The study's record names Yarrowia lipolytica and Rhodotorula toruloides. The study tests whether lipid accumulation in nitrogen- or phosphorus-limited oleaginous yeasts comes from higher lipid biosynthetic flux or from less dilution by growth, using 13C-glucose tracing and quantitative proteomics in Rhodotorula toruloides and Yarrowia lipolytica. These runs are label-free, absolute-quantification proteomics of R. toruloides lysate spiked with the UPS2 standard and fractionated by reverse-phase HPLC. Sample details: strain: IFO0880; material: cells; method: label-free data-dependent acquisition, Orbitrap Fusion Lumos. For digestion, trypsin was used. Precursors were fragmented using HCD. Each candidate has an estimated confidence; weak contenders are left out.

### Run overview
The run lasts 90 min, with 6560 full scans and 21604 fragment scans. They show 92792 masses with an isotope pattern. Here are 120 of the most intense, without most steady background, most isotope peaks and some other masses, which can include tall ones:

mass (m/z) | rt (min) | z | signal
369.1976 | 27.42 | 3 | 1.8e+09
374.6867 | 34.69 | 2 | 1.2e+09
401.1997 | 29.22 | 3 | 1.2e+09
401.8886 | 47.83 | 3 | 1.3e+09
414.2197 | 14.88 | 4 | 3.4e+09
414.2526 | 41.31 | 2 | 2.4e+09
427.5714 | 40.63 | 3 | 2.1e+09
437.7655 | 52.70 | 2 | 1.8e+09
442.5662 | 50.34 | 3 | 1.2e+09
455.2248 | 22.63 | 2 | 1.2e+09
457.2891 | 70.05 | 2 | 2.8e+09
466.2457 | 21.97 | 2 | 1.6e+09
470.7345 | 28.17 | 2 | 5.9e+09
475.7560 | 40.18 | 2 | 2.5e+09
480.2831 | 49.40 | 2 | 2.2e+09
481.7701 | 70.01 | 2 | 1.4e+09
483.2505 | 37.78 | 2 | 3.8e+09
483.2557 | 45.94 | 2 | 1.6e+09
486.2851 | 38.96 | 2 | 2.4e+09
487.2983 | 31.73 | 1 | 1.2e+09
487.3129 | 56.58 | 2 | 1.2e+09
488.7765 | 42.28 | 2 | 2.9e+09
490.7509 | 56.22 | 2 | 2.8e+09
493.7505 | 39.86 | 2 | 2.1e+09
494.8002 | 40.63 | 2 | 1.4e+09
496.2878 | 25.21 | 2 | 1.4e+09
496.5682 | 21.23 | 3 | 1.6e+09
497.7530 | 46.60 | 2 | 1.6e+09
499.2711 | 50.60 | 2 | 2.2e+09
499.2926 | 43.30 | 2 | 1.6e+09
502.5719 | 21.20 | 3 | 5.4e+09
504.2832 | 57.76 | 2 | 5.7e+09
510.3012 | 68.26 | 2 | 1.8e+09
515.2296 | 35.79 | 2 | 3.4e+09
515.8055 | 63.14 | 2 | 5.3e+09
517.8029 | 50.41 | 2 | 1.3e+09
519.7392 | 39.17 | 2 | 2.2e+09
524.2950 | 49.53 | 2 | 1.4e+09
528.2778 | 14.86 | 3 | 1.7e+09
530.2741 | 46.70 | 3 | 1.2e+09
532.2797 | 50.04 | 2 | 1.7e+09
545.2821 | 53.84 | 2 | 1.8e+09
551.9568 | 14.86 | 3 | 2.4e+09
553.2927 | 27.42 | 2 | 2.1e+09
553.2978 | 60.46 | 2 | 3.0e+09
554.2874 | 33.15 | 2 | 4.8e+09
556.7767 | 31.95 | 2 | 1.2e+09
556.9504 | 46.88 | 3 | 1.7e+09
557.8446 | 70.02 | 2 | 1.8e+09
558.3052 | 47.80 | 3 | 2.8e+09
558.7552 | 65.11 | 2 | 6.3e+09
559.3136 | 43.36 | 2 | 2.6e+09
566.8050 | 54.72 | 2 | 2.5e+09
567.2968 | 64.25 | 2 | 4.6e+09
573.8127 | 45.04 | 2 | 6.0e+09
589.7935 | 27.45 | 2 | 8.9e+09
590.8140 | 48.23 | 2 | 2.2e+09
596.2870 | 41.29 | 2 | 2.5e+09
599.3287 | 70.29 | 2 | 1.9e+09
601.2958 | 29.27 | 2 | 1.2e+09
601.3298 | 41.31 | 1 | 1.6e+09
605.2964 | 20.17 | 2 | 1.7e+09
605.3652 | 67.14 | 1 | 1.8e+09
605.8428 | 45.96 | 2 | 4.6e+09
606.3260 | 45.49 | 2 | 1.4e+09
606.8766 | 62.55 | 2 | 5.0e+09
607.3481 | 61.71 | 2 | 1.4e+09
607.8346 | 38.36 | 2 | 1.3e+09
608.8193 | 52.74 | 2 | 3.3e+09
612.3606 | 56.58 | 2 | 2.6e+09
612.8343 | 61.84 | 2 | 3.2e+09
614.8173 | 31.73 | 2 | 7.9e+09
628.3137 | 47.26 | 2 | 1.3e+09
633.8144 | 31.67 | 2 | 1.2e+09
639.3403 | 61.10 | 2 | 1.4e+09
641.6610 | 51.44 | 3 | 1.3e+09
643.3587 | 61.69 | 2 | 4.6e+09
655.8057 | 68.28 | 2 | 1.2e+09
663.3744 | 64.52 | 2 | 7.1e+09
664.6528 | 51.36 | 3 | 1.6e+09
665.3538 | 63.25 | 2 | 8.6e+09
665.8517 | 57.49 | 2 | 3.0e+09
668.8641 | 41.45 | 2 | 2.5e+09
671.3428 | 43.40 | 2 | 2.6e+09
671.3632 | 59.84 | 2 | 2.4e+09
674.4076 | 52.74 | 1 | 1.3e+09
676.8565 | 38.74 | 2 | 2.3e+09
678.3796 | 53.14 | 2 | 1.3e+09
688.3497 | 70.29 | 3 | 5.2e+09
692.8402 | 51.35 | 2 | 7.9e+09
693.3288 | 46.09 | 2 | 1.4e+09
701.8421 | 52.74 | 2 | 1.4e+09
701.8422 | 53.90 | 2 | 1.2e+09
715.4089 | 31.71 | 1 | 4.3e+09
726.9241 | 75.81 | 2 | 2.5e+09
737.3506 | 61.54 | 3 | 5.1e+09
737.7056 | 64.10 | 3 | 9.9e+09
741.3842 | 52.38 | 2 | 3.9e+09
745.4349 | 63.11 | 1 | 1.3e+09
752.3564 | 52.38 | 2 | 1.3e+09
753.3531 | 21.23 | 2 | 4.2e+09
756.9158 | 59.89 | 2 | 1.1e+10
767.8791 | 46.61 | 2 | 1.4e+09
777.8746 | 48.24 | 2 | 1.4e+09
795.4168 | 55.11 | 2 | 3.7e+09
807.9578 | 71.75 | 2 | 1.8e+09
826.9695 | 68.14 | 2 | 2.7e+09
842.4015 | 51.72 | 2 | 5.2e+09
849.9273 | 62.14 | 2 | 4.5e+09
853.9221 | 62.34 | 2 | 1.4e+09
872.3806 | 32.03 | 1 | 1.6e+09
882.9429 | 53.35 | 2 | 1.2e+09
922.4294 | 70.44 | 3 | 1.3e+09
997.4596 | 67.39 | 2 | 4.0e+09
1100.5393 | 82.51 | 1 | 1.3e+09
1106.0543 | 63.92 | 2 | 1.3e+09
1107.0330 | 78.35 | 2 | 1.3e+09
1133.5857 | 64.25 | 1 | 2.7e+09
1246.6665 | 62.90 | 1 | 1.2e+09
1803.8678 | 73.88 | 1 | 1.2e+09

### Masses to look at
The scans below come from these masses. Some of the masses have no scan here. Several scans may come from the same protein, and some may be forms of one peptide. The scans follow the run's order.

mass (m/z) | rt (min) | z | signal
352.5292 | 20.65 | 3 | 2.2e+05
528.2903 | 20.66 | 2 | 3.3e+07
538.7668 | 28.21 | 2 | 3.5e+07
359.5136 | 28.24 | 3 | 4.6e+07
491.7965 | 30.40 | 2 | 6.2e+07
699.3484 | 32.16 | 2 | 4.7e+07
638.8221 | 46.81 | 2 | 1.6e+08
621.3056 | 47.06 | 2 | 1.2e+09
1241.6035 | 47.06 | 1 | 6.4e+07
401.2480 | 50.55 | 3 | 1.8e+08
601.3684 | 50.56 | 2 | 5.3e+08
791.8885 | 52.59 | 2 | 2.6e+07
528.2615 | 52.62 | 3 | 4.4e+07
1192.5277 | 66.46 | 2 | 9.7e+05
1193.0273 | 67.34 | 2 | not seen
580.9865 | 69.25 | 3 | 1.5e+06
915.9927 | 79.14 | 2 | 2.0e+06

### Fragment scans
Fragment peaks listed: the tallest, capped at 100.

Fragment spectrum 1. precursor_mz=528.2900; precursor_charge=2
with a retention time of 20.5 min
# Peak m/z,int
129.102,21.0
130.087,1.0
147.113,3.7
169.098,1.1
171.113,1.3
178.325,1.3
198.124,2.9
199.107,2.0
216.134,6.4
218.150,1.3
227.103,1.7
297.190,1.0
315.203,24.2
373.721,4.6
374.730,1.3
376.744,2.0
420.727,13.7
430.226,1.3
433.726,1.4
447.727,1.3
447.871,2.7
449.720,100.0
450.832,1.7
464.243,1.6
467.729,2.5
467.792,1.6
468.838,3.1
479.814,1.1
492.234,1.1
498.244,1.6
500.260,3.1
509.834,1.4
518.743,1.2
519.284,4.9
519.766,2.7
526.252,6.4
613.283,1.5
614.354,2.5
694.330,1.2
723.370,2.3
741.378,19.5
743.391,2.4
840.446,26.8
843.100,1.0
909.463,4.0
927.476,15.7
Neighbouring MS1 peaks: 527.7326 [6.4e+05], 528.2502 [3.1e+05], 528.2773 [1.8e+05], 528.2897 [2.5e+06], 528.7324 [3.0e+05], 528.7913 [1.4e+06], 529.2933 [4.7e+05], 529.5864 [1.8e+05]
Peptide matches:
1) KSPELADPAK	firm, 99%
From: mannose-1-phosphate guanylyltransferase (FGENESH: predicted gene_6.417, A0A061AYE4)
Matched peaks:
y1-H2O+	129.102
y1-NH3+	130.087
y1+	147.113
internal-PA	169.098
b2-H2O+	198.124
b2-NH3+	199.107
b2+	216.134
y2+	218.150
internal-PE	227.103
y3-H2O+	297.190
y3+	315.203
y8++	420.727
y4+	430.226
y9++	464.243
parent-H2O++	519.284
internal-PELAD	526.252
y6+	614.354
b7-H2O+	723.370
b7+	741.378
y7+	743.391
y8+	840.446
b9+	909.463
y9+	927.476

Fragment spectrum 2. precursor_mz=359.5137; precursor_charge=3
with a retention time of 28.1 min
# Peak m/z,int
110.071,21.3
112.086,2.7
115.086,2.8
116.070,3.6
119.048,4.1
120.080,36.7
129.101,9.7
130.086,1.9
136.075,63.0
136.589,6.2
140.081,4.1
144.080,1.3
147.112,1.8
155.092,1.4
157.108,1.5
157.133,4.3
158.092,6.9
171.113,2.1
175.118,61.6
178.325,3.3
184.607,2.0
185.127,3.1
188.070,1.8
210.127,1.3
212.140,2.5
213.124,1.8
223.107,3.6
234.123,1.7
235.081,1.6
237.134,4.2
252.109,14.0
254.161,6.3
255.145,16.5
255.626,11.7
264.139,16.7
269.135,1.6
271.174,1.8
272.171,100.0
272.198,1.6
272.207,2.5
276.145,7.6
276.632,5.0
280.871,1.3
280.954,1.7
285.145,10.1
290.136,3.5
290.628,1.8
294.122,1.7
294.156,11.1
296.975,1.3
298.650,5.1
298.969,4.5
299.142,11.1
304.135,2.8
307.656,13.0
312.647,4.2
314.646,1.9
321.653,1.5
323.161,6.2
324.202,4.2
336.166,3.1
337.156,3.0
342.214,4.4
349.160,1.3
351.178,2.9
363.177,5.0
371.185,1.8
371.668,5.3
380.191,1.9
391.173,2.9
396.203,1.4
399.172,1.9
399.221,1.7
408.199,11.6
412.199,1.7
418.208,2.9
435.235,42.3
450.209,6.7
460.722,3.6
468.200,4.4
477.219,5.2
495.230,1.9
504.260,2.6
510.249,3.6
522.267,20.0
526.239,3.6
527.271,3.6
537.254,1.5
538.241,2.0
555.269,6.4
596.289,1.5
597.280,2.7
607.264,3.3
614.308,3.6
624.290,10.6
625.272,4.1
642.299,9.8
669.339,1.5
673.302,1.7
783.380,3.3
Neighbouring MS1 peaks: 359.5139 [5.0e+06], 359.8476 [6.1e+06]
Peptide matches:
1) GVHNFSYPR	firm, 99%
From: NAD(+) diphosphatase (Rt10032_c01g0092, A0A511K7U2)
Matched peaks:
immonium H	110.071
immonium R-NH3	112.086
immonium F	120.080
a2+	129.101
immonium Y	136.075
y2++	136.589
y1-H2O+	157.108
y1-NH3+	158.092
y1+	175.118
internal-VH	237.134
internal-HN	252.109
y2-H2O+	254.161
y2-NH3+	255.145
b5-H2O++	269.135
y2+	272.171
b3-H2O+	276.145
b3+	294.156
b6-H2O++	312.647
b6++	321.653
internal-VHN	351.178
b4-NH3+	391.173
b4+	408.199
y3-NH3+	418.208
y3+	435.235
y7++	460.722
y4-H2O+	504.260
y4+	522.267
a5+	527.271
b5-H2O+	537.254
b5-NH3+	538.241
b5+	555.269
a6+	614.308
b6-H2O+	624.290
b6-NH3+	625.272
b6+	642.299
y5+	669.339
y6+	783.380

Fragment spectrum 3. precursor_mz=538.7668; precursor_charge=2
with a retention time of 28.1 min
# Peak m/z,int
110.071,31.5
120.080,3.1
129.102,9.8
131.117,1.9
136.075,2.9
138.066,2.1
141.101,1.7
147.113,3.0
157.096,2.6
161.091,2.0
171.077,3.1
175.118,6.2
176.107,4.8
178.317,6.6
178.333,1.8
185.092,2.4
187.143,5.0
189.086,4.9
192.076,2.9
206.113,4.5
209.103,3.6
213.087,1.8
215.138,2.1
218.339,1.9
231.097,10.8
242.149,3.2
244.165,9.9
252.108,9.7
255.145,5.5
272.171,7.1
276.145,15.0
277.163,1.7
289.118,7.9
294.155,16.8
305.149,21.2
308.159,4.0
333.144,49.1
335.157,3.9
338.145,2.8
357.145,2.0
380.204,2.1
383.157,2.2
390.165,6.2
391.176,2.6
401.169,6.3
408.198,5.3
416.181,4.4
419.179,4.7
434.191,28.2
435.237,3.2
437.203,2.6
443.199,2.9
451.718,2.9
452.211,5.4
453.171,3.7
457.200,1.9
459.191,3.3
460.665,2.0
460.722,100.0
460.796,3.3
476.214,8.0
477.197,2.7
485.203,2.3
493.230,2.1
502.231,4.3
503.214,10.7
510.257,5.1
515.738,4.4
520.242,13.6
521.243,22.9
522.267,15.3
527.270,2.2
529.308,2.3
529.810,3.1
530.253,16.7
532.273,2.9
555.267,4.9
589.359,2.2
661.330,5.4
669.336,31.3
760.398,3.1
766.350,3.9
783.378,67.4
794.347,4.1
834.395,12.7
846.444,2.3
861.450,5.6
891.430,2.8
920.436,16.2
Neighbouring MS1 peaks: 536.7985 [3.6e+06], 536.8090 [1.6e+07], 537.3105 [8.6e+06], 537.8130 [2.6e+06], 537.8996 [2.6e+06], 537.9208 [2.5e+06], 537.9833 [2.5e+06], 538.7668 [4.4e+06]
Same neutral mass as scan 2, in a different charge state and at about the same time. Recurring here: that scan's b5+, y1+, y2+, y3+, y4+, y5+, y6+ and y7++.
Peptide matches:
1) GVHNFSYPR	firm, 99%
From: NAD(+) diphosphatase (Rt10032_c01g0092, A0A511K7U2)
Matched peaks:
immonium H	110.071
immonium F	120.080
a2+	129.102
immonium Y	136.075
b2+	157.096
y1+	175.118
internal-HN	252.108
y2-NH3+	255.145
y2+	272.171
b3-H2O+	276.145
b3+	294.155
a4+	380.204
b4-NH3+	391.176
b4+	408.198
y3+	435.237
b8-NH3++	443.199
y7-NH3++	452.211
y7++	460.722
y8++	510.257
y4+	522.267
a5+	527.270
parent-NH3++	530.253
b5+	555.267
y5+	669.336
y6-NH3+	766.350
y6+	783.378
y7+	920.436

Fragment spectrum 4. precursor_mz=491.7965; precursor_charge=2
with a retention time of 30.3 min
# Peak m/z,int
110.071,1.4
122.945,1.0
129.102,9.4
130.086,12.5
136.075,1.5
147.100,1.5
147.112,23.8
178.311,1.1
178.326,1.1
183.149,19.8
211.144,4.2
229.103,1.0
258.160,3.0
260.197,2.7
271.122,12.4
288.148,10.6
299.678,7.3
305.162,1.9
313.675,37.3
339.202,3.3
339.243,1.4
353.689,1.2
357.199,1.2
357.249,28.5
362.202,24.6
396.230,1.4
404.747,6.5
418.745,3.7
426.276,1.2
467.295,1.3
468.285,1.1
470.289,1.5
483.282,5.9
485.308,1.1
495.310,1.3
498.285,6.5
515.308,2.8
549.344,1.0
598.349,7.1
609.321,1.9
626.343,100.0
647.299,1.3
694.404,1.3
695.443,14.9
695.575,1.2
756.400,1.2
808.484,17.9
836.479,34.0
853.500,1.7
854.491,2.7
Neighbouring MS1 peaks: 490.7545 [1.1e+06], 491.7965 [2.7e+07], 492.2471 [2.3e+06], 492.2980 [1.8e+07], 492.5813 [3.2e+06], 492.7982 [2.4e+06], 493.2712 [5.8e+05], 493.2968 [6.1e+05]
Peptide matches:
1) MRPLQPIK	firm, 99%
From: Peptidyl-prolyl cis-trans isomerase (Rt10032_c07g3300, A0A511KFZ2)
Matched peaks:
y1-H2O+	129.102
y1-NH3+	130.086
y1+	147.112
internal-PL-CO	183.149
internal-PL	211.144
y2+	260.197
b2-NH3+	271.122
b2+	288.148
b5-NH3++	305.162
b5++	313.675
internal-PLQ	339.202
b6-NH3++	353.689
y3+	357.249
b6++	362.202
b7++	418.745
y7++	426.276
y4-H2O+	467.295
y4-NH3+	468.285
a4+	470.289
parent-NH3++	483.282
y4+	485.308
b4+	498.285
a5+	598.349
b5-NH3+	609.321
b5+	626.343
y6+	695.443
a7+	808.484
b7+	836.479

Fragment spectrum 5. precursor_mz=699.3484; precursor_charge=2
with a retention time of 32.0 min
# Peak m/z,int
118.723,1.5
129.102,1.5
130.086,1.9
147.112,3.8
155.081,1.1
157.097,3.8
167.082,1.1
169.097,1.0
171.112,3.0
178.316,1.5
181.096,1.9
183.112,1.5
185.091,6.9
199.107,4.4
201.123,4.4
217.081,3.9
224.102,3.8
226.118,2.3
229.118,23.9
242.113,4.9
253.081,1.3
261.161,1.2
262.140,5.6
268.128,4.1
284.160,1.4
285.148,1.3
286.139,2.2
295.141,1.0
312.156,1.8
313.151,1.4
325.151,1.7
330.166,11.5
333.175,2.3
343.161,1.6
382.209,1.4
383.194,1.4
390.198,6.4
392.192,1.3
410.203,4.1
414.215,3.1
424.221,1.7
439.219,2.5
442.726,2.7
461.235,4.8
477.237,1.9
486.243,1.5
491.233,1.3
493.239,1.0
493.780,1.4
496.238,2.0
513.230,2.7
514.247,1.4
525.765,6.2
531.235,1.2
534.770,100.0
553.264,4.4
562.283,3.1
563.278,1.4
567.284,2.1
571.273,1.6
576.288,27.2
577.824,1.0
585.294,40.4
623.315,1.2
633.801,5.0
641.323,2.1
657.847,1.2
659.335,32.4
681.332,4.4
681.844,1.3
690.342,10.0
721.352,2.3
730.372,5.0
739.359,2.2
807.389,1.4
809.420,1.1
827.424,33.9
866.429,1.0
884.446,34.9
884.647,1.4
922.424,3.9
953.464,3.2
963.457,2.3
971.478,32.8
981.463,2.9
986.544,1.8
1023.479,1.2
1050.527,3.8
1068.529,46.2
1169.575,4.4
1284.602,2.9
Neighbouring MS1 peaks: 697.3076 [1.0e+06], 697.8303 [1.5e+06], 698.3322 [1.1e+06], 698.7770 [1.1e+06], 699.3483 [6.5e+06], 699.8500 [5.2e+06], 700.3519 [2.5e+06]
Peptide matches:
1) LDTPSGPAPTAGADK	firm, 99%
From: RHTO0S02e00628g1_1 (RHTO0S_02e00628g, A0A061AFL4)
Matched peaks:
y1-H2O+	129.102
y1-NH3+	130.086
y1+	147.112
internal-GP	155.081
internal-PS-CO	157.097
internal-PS-H2O	167.082
internal-PA	169.097
internal-TP-CO	171.112
internal-TP-H2O	181.096
internal-PS	185.091
internal-TP	199.107
a2+	201.123
internal-DT	217.081
internal-PSG-H2O	224.102
internal-GPA	226.118
b2+	229.118
internal-PSG	242.113
y2+	262.140
internal-TPS-H2O	268.128
internal-TPS	286.139
b3-H2O+	312.156
internal-SGPA	313.151
b3+	330.166
y3+	333.175
internal-TPSG	343.161
y4+	390.198
internal-PSGPA	410.203
y9++	414.215
y10++	442.726
y5+	461.235
y11-H2O++	477.237
y11++	486.243
b5-H2O+	496.238
internal-PTAGAD	513.230
b5+	514.247
y12-H2O++	525.765
y12++	534.770
b6-H2O+	553.264
y6+	562.283
b6+	571.273
y13-H2O++	576.288
y13++	585.294
y14-H2O++	633.801
y7-H2O+	641.323
y7+	659.335
parent-H2O++	690.342
b8-H2O+	721.352
y8+	730.372
b8+	739.359
y9-H2O+	809.420
y9+	827.424
y10-H2O+	866.429
y10+	884.446
y11-H2O+	953.464
y11+	971.478
y12-H2O+	1050.527
y12+	1068.529
y13+	1169.575
y14+	1284.602

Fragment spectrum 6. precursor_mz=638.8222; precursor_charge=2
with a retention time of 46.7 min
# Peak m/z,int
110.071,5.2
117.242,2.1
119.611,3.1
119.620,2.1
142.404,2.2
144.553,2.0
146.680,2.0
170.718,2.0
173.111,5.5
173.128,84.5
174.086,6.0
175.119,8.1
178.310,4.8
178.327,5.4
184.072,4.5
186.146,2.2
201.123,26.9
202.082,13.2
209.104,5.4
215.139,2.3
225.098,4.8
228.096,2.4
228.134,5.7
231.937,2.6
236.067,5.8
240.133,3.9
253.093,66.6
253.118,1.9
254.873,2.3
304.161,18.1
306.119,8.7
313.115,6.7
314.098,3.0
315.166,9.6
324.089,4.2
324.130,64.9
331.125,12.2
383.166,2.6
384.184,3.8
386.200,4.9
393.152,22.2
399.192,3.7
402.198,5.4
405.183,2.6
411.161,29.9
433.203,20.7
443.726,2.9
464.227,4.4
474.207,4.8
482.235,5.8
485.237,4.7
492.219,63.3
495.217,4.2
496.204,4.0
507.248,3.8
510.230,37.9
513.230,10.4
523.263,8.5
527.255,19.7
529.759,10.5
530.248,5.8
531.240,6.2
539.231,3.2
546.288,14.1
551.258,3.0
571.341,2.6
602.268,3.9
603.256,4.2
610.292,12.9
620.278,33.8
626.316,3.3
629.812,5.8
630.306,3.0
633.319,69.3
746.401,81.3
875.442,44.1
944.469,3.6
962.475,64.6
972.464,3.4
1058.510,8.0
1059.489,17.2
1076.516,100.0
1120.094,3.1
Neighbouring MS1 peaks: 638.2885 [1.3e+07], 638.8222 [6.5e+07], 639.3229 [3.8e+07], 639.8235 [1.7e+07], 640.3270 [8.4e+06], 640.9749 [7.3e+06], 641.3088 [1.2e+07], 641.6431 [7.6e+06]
Peptide matches:
1) SLNSELSIEER	firm, 99%
From: BY PROTMAP: gi|472584330|gb|EMS21924.1| protein of 14-3-3 protein family [Rhodosporidium toruloides NP11] gi|647395337|emb|CDR36665.1| RHTO0S02e05248g1_1 [Rhodosporidium toruloides] (FGENESH: predicted gene_8.327, A0A0K3CN55)
Matched peaks:
a2+	173.128
internal-NS-CO	174.086
y1+	175.119
internal-NS-H2O	184.072
b2+	201.123
internal-NS	202.082
internal-LN	228.134
y2+	304.161
internal-NSE-H2O	313.115
b3+	315.166
internal-NSE	331.125
b4-H2O+	384.184
b4+	402.198
y3+	433.203
b5-H2O+	513.230
y9-H2O++	529.759
y9-NH3++	530.248
b5+	531.240
y4+	546.288
b6-H2O+	626.316
parent-H2O++	629.812
parent-NH3++	630.306
y5+	633.319
y6+	746.401
y7+	875.442
y8-H2O+	944.469
y8+	962.475
y9-H2O+	1058.510
y9-NH3+	1059.489
y9+	1076.516

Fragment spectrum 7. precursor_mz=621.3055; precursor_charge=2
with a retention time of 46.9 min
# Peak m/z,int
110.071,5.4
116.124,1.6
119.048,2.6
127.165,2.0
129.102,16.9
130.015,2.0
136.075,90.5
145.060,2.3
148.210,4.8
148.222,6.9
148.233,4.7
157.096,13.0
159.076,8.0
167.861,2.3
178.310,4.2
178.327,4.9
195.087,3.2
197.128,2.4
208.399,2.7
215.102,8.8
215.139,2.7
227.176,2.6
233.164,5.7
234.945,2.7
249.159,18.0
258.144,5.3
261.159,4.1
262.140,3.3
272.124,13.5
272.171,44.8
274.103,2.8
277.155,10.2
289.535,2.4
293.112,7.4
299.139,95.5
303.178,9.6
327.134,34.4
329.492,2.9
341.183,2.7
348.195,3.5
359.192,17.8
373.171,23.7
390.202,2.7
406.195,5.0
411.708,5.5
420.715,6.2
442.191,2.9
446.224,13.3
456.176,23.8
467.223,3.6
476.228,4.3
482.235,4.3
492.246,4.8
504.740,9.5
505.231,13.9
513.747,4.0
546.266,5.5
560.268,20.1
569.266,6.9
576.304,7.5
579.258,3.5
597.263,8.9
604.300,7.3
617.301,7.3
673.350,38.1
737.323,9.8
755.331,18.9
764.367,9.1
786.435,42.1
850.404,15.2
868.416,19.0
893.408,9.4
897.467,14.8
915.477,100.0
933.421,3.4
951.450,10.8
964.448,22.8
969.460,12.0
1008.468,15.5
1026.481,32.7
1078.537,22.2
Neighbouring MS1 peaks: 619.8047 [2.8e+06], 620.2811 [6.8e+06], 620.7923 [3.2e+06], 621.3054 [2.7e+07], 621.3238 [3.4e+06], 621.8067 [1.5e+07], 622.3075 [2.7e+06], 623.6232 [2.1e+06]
Peptide matches:
1) YYEILNSPDK	firm, 99%
From: BY PROTMAP: gi|472584330|gb|EMS21924.1| protein of 14-3-3 protein family [Rhodosporidium toruloides NP11] gi|647395337|emb|CDR36665.1| RHTO0S02e05248g1_1 [Rhodosporidium toruloides] (FGENESH: predicted gene_8.327, A0A0K3CN55)
Matched peaks:
y1-H2O+	129.102
immonium Y	136.075
internal-IL	227.176
y2+	262.140
y5-NH3++	272.124
internal-YE	293.112
a2+	299.139
b2+	327.134
y3-H2O+	341.183
y3+	359.192
internal-YEI	406.195
y4+	446.224
b3+	456.176
y5+	560.268
b4+	569.266
y6+	673.350
y7+	786.435
y8-H2O+	897.467
y8+	915.477
y9+	1078.537

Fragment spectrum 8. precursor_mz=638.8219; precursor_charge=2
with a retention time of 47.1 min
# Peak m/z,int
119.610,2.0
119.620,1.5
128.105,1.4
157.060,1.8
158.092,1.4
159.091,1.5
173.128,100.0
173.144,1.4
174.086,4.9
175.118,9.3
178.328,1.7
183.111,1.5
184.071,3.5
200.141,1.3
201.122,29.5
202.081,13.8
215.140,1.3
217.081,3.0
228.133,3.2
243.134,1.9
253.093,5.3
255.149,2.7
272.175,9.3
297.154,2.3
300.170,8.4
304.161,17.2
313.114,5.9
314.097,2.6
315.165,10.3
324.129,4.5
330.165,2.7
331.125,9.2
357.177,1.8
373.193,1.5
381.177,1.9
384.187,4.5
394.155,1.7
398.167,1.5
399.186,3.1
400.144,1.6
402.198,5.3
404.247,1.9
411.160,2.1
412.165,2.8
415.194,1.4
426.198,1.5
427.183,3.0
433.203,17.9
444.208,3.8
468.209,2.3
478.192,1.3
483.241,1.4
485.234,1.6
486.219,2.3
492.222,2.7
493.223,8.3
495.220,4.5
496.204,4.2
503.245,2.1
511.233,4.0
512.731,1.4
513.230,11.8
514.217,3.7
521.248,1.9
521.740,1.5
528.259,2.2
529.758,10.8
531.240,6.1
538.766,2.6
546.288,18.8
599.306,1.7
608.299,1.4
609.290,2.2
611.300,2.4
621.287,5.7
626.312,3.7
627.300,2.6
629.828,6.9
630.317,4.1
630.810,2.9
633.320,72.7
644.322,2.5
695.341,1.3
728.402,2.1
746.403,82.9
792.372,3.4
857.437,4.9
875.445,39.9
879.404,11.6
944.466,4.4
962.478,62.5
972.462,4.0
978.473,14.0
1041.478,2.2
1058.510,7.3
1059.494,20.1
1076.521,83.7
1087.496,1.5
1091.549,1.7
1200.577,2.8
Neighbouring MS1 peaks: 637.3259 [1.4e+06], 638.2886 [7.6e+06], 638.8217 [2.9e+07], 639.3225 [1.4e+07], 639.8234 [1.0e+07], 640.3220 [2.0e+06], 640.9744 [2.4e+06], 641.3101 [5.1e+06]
Same precursor as scan 6 and at about the same time. Recurring here: scan 6's y2+, y3+, y4+, y5+, y6+, y7+, y8+ and y9+.
Peptide matches:
1) SLNSELSIEER	firm, 99%
From: BY PROTMAP: gi|472584330|gb|EMS21924.1| protein of 14-3-3 protein family [Rhodosporidium toruloides NP11] gi|647395337|emb|CDR36665.1| RHTO0S02e05248g1_1 [Rhodosporidium toruloides] (FGENESH: predicted gene_8.327, A0A0K3CN55)
Matched peaks:
y1-NH3+	158.092
a2+	173.128
internal-NS-CO	174.086
y1+	175.118
b2-H2O+	183.111
internal-NS-H2O	184.071
internal-LN-CO	200.141
b2+	201.122
internal-NS	202.081
internal-EL-CO	215.140
internal-SE	217.081
internal-LN	228.133
internal-EL	243.134
b3-H2O+	297.154
y2+	304.161
internal-NSE-H2O	313.114
b3+	315.165
internal-SEL	330.165
internal-NSE	331.125
b4-H2O+	384.187
b4+	402.198
y3-H2O+	415.194
y3+	433.203
internal-LNSE	444.208
a5+	503.245
b5-H2O+	513.230
b5-NH3+	514.217
y9-H2O++	529.758
b5+	531.240
y9++	538.766
y4+	546.288
b6-H2O+	626.312
b6-NH3+	627.300
y5+	633.320
b6+	644.322
y6+	746.403
y7-H2O+	857.437
y7+	875.445
y8-H2O+	944.466
y8+	962.478
y9-H2O+	1058.510
y9-NH3+	1059.494
y9+	1076.521

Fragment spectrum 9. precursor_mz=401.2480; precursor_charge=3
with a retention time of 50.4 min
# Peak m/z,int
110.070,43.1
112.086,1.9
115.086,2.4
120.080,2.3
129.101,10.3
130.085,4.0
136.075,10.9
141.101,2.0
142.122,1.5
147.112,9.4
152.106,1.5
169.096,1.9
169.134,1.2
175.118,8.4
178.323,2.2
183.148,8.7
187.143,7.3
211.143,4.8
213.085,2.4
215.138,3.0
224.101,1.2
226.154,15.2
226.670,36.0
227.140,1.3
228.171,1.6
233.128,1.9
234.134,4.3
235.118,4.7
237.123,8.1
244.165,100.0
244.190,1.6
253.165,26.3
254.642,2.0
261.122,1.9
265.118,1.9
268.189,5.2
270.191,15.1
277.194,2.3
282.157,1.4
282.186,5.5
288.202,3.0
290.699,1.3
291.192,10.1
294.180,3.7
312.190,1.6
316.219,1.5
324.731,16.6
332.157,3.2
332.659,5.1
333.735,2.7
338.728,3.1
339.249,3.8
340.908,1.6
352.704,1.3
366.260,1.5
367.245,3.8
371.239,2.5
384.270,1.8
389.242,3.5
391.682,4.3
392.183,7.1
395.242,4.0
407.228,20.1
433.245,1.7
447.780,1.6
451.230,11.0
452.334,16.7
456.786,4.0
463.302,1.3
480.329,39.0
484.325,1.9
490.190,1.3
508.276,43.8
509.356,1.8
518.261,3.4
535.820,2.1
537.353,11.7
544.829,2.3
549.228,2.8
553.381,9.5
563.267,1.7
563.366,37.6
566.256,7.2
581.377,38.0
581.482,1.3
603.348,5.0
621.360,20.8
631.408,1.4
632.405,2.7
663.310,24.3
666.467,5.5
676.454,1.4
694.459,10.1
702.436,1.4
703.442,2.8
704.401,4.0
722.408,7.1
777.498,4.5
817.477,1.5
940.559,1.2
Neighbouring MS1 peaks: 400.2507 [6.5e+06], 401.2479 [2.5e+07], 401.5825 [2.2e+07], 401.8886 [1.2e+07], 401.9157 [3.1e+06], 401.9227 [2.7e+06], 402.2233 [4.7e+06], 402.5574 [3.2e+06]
Peptide matches:
1) LRPLTLTYPK	firm, 99%
From: mannose-1-phosphate guanylyltransferase (FGENESH: predicted gene_6.417, A0A061AYE4)
Matched peaks:
immonium R-NH3	112.086
y1-H2O+	129.101
y1-NH3+	130.085
immonium Y	136.075
y1+	147.112
b3-H2O++	175.118
internal-PL-CO	183.148
internal-LT-CO	187.143
internal-PL	211.143
internal-LT	215.138
y2-H2O+	226.154
y2-NH3+	227.140
internal-YP-CO	233.128
internal-TY-CO	237.123
y2+	244.165
b2-NH3+	253.165
y4++	254.642
internal-YP	261.122
internal-TY	265.118
b2+	270.191
b5-H2O++	282.186
b5++	291.192
internal-PLT-H2O	294.180
internal-PLT	312.190
b6-H2O++	338.728
a3+	339.249
y6-H2O++	352.704
b3+	367.245
parent-H2O+++	395.242
y3+	407.228
a4+	452.334
b4-NH3+	463.302
b4+	480.329
y4+	508.276
y9-H2O++	535.820
y9++	544.829
a5+	553.381
b5-H2O+	563.366
b5+	581.377
y5-H2O+	603.348
y5+	621.360
a6+	666.467
b6-H2O+	676.454
b6+	694.459
y6-H2O+	704.401
y6+	722.408
b7-H2O+	777.498
y7-H2O+	817.477
b8-H2O+	940.559

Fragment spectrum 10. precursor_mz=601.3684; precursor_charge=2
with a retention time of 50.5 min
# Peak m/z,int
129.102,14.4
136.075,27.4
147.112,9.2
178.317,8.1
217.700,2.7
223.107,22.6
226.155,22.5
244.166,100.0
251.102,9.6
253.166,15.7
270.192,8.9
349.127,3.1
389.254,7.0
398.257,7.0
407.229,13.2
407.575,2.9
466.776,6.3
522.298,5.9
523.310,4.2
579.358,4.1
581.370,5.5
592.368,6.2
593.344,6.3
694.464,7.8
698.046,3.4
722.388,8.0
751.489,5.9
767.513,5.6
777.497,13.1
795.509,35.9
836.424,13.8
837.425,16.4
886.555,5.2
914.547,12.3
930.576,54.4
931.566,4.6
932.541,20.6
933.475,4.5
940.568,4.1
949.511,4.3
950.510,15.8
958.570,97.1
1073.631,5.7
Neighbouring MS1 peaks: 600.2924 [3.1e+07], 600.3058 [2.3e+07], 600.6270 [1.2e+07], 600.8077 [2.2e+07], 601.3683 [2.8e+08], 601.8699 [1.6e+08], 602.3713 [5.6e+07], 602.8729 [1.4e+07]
Same neutral mass as scan 9, in a different charge state and at about the same time. The peaks in common include that scan's b2+, b5+, b6+, y1+, y2+ and y3+.
Peptide matches:
1) LRPLTLTYPK	firm, 99%
From: mannose-1-phosphate guanylyltransferase (FGENESH: predicted gene_6.417, A0A061AYE4)
Matched peaks:
y1-H2O+	129.102
immonium Y	136.075
y1+	147.112
y2-H2O+	226.155
y2+	244.166
b2-NH3+	253.166
b2+	270.192
b7-H2O++	389.254
b7++	398.257
y3+	407.229
y8++	466.776
b5+	581.370
parent-H2O++	592.368
b6+	694.464
a7+	767.513
b7-H2O+	777.497
b7+	795.509
a8+	930.576
y8+	932.541
b8-H2O+	940.568
b8+	958.570

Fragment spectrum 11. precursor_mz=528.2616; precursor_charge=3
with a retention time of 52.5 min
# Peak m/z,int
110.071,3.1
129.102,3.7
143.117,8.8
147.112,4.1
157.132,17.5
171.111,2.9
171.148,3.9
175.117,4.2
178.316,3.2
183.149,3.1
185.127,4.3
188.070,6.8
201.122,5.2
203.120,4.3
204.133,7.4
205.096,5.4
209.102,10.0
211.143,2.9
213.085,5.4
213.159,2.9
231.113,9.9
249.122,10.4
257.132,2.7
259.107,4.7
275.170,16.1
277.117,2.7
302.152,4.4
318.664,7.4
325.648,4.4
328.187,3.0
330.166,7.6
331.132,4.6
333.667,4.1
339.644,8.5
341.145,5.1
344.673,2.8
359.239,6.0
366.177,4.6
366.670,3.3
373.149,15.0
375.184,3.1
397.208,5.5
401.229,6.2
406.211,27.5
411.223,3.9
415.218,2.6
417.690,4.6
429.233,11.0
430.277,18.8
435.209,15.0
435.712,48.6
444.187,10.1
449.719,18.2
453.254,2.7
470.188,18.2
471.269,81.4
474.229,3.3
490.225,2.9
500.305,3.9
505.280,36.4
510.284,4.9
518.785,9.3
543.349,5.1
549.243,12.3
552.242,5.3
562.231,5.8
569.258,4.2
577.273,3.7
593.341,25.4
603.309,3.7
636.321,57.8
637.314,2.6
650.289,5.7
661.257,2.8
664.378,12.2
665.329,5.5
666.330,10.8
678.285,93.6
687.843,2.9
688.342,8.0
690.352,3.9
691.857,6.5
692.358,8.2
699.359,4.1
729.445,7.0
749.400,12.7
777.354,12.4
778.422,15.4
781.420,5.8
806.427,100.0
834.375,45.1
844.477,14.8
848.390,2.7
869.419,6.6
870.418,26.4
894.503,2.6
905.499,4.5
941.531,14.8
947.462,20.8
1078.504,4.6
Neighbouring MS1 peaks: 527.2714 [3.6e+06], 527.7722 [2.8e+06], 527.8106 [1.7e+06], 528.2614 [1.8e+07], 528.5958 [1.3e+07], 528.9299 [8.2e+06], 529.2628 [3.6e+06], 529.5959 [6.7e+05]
Peptide matches:
1) AHPENEVGLMVMAGK	firm, 99%
From: VWFA domain-containing protein (FGENESH: predicted gene_1.63, A0A0K3C6D2)
Matched peaks:
immonium H	110.071
y1-H2O+	129.102
internal-GL-CO	143.117
y1+	147.112
internal-GL	171.111
y2+	204.133
b2+	209.102
y3+	275.170
internal-GLM	302.152
y6++	318.664
b6-NH3++	331.132
b6++	339.644
internal-PEN	341.145
y4+	406.211
b8++	417.690
y9++	453.254
internal-PENE	470.188
b9++	474.229
y5+	505.280
b5+	549.243
internal-PENEV	569.258
y6+	636.321
a6+	650.289
b6-NH3+	661.257
b6+	678.285
y13++	687.843
y7+	749.400
b7+	777.354
y8+	806.427
b8+	834.375
y9+	905.499
b9+	947.462
b10+	1078.504

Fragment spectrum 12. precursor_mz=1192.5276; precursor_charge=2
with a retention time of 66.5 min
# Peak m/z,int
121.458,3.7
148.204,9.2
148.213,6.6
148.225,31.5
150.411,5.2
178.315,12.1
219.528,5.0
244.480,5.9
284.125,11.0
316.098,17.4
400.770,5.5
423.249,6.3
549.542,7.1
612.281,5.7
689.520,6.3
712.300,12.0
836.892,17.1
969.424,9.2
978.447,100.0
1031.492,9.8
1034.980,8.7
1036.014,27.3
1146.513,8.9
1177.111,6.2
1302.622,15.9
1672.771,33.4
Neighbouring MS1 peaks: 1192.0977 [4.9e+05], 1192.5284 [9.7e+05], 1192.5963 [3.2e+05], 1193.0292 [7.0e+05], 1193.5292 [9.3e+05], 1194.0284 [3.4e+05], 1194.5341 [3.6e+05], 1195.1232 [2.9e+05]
Peptide matches:
1) SC[+125.0477]IPGEPSADGVDGQATAC[+125.0477]ISR	good, 90%
From: NAD(+) diphosphatase (Rt10032_c01g0092, A0A511K7U2)
Matched peaks:
internal-PGE	284.125
b2+	316.098
b6+	712.300
y16++	836.892
y19-H2O++	969.424
y19++	978.447
y9+	1031.492
y20++	1034.980
y10+	1146.513
y12+	1302.622
y16+	1672.771

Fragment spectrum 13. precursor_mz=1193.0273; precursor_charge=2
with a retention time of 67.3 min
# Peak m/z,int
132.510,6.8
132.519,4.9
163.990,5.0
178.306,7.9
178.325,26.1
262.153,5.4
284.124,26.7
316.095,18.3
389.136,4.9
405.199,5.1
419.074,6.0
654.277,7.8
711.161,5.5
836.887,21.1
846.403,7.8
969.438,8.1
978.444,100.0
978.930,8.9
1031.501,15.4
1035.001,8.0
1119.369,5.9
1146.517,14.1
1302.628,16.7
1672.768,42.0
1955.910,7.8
Peptide matches:
1) SC[+125.0477]IPGEPSADGVDGQATAC[+125.0477]ISR via the M+1 peak	good, 90%
From: NAD(+) diphosphatase (Rt10032_c01g0092, A0A511K7U2)
Matched peaks:
y2+	262.153
internal-PGE	284.124
b2+	316.095
y16++	836.887
y7+	846.403
y19-H2O++	969.438
y19++	978.444
y9+	1031.501
y20++	1035.001
y10+	1146.517
y12+	1302.628
y16+	1672.768
y19+	1955.910

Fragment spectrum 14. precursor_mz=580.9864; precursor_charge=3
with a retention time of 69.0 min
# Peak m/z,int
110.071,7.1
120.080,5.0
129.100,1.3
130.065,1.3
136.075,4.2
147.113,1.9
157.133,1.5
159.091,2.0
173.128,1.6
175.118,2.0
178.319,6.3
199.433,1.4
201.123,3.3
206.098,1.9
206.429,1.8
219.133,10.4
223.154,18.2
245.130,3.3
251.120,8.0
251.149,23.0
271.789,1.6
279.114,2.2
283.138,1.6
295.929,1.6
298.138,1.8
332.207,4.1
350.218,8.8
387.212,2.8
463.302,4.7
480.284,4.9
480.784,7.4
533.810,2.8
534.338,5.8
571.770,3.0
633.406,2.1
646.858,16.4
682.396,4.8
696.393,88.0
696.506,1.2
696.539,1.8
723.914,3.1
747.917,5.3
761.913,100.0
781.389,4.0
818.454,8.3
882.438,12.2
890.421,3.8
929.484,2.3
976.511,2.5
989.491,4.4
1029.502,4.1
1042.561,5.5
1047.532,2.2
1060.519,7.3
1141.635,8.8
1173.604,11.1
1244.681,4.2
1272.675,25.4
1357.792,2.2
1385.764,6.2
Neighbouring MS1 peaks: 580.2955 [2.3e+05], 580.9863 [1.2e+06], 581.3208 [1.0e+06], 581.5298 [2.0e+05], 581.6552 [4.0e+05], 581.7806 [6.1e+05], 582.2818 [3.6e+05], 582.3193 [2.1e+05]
Peptide matches:
1) HIVLAVNYRPEVMIS	firm, 99%
From: mannose-1-phosphate guanylyltransferase (FGENESH: predicted gene_6.417, A0A061AYE4)
Matched peaks:
immonium H	110.071
immonium Y	136.075
y2-H2O+	201.123
y2+	219.133
a2+	223.154
internal-MI	245.130
b2+	251.149
b3-H2O+	332.207
b3+	350.218
b4+	463.302
b9++	533.810
b5+	534.338
b6+	633.406
b11++	646.858
b12++	696.393
b13++	761.913
b14++	818.454

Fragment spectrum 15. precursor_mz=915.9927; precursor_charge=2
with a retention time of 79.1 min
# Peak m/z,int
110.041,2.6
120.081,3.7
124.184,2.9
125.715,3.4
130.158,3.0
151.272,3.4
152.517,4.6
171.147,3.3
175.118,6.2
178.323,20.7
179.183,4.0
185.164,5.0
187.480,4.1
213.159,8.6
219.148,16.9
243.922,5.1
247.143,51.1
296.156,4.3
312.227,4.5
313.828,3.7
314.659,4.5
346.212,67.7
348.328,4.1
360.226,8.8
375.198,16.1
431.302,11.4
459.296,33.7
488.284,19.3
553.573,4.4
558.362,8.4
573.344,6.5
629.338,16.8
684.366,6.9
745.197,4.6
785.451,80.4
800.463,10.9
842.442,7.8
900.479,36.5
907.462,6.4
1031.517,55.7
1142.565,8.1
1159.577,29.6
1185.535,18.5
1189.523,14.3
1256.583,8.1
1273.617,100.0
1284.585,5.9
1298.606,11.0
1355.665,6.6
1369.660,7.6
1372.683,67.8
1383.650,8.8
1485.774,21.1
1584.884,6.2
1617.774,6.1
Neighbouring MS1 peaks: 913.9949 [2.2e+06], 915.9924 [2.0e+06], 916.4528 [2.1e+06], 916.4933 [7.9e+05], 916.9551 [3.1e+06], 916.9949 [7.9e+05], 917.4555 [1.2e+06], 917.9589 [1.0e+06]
Peptide matches:
1) VFVIVNQMDPTVIAER	firm, 99%
From: Proteophosphoglycan ppg4 (AAT19DRAFT_10586, A0A2S9ZZ53)
Matched peaks:
immonium F	120.081
y1+	175.118
internal-VI-CO	185.164
internal-VI	213.159
a2+	219.148
b2+	247.143
internal-VIV	312.227
b3+	346.212
internal-FVI	360.226
y3+	375.198
a4+	431.302
b4+	459.296
y4+	488.284
b5+	558.362
y7+	785.451
b7+	800.463
y8+	900.479
y9+	1031.517
y10+	1159.577
y11-NH3+	1256.583
y11+	1273.617
y12-NH3+	1355.665
y12+	1372.683
y13+	1485.774
Another precursor seems to contribute: TLTFAIC[+125.0477]DGGVPSNVGR/2 at m/z 916.45, with y6+ 629.338, y9+ 842.442, y11+ 1185.535, y12+ 1298.606, y15+ 1617.774

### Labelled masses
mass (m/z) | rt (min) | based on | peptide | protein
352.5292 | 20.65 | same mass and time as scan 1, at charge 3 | KSPELADPAK | mannose-1-phosphate guanylyltransferase (A0A061AYE4)
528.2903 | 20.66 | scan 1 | KSPELADPAK | mannose-1-phosphate guanylyltransferase (A0A061AYE4)
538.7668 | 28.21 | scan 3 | GVHNFSYPR | NAD(+) diphosphatase (A0A511K7U2)
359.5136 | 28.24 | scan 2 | GVHNFSYPR | NAD(+) diphosphatase (A0A511K7U2)
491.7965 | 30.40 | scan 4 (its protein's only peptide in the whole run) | MRPLQPIK | Peptidyl-prolyl cis-trans isomerase (A0A511KFZ2) (rests on one peptide)
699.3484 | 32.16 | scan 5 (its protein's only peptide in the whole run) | LDTPSGPAPTAGADK | RHTO0S02e00628g1_1 (A0A061AFL4) (rests on one peptide)
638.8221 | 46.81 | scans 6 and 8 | SLNSELSIEER | BY PROTMAP: gi|472584330|gb|EMS21924.1| protein of 14-3-3 protein family [Rhodosporidium toruloides NP11] gi|647395337|emb|CDR36665.1| RHTO0S02e05248g1_1 [Rhodosporidium toruloides] (A0A0K3CN55)
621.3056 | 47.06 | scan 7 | YYEILNSPDK | BY PROTMAP: gi|472584330|gb|EMS21924.1| protein of 14-3-3 protein family [Rhodosporidium toruloides NP11] gi|647395337|emb|CDR36665.1| RHTO0S02e05248g1_1 [Rhodosporidium toruloides] (A0A0K3CN55)
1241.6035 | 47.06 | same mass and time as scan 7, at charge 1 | YYEILNSPDK | BY PROTMAP: gi|472584330|gb|EMS21924.1| protein of 14-3-3 protein family [Rhodosporidium toruloides NP11] gi|647395337|emb|CDR36665.1| RHTO0S02e05248g1_1 [Rhodosporidium toruloides] (A0A0K3CN55)
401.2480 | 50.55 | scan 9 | LRPLTLTYPK | mannose-1-phosphate guanylyltransferase (A0A061AYE4)
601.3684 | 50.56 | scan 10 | LRPLTLTYPK | mannose-1-phosphate guanylyltransferase (A0A061AYE4)
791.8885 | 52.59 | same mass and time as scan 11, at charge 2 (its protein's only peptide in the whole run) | AHPENEVGLMVMAGK | VWFA domain-containing protein (A0A0K3C6D2) (rests on one peptide)
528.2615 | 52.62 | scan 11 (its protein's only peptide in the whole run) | AHPENEVGLMVMAGK | VWFA domain-containing protein (A0A0K3C6D2) (rests on one peptide)
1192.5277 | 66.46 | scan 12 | SC[+125.0477]IPGEPSADGVDGQATAC[+125.0477]ISR | NAD(+) diphosphatase (A0A511K7U2)
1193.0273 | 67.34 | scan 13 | SC[+125.0477]IPGEPSADGVDGQATAC[+125.0477]ISR via the M+1 peak | NAD(+) diphosphatase (A0A511K7U2)
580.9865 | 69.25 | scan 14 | HIVLAVNYRPEVMIS | mannose-1-phosphate guanylyltransferase (A0A061AYE4)
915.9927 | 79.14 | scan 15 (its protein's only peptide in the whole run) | VFVIVNQMDPTVIAER | Proteophosphoglycan ppg4 (A0A2S9ZZ53) (rests on one peptide)

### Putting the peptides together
- Scans 1, 9, 10 and 14: 3 peptides of mannose-1-phosphate guanylyltransferase (FGENESH: predicted gene_6.417, A0A061AYE4). These scans cover residues 18-27, 52-66 and 244-253 of its 368 residues.
- Scans 2, 3, 12 and 13: 2 peptides of NAD(+) diphosphatase (Rt10032_c01g0092, A0A511K7U2). These scans cover residues 238-259 and 261-269 of its 455 residues.
- Scans 6, 7 and 8: 2 peptides of BY PROTMAP: gi|472584330|gb|EMS21924.1| protein of 14-3-3 protein family [Rhodosporidium toruloides NP11] gi|647395337|emb|CDR36665.1| RHTO0S02e05248g1_1 [Rhodosporidium toruloides] (FGENESH: predicted gene_8.327, A0A0K3CN55). These scans cover residues 35-45 and 184-193 of its 233 residues.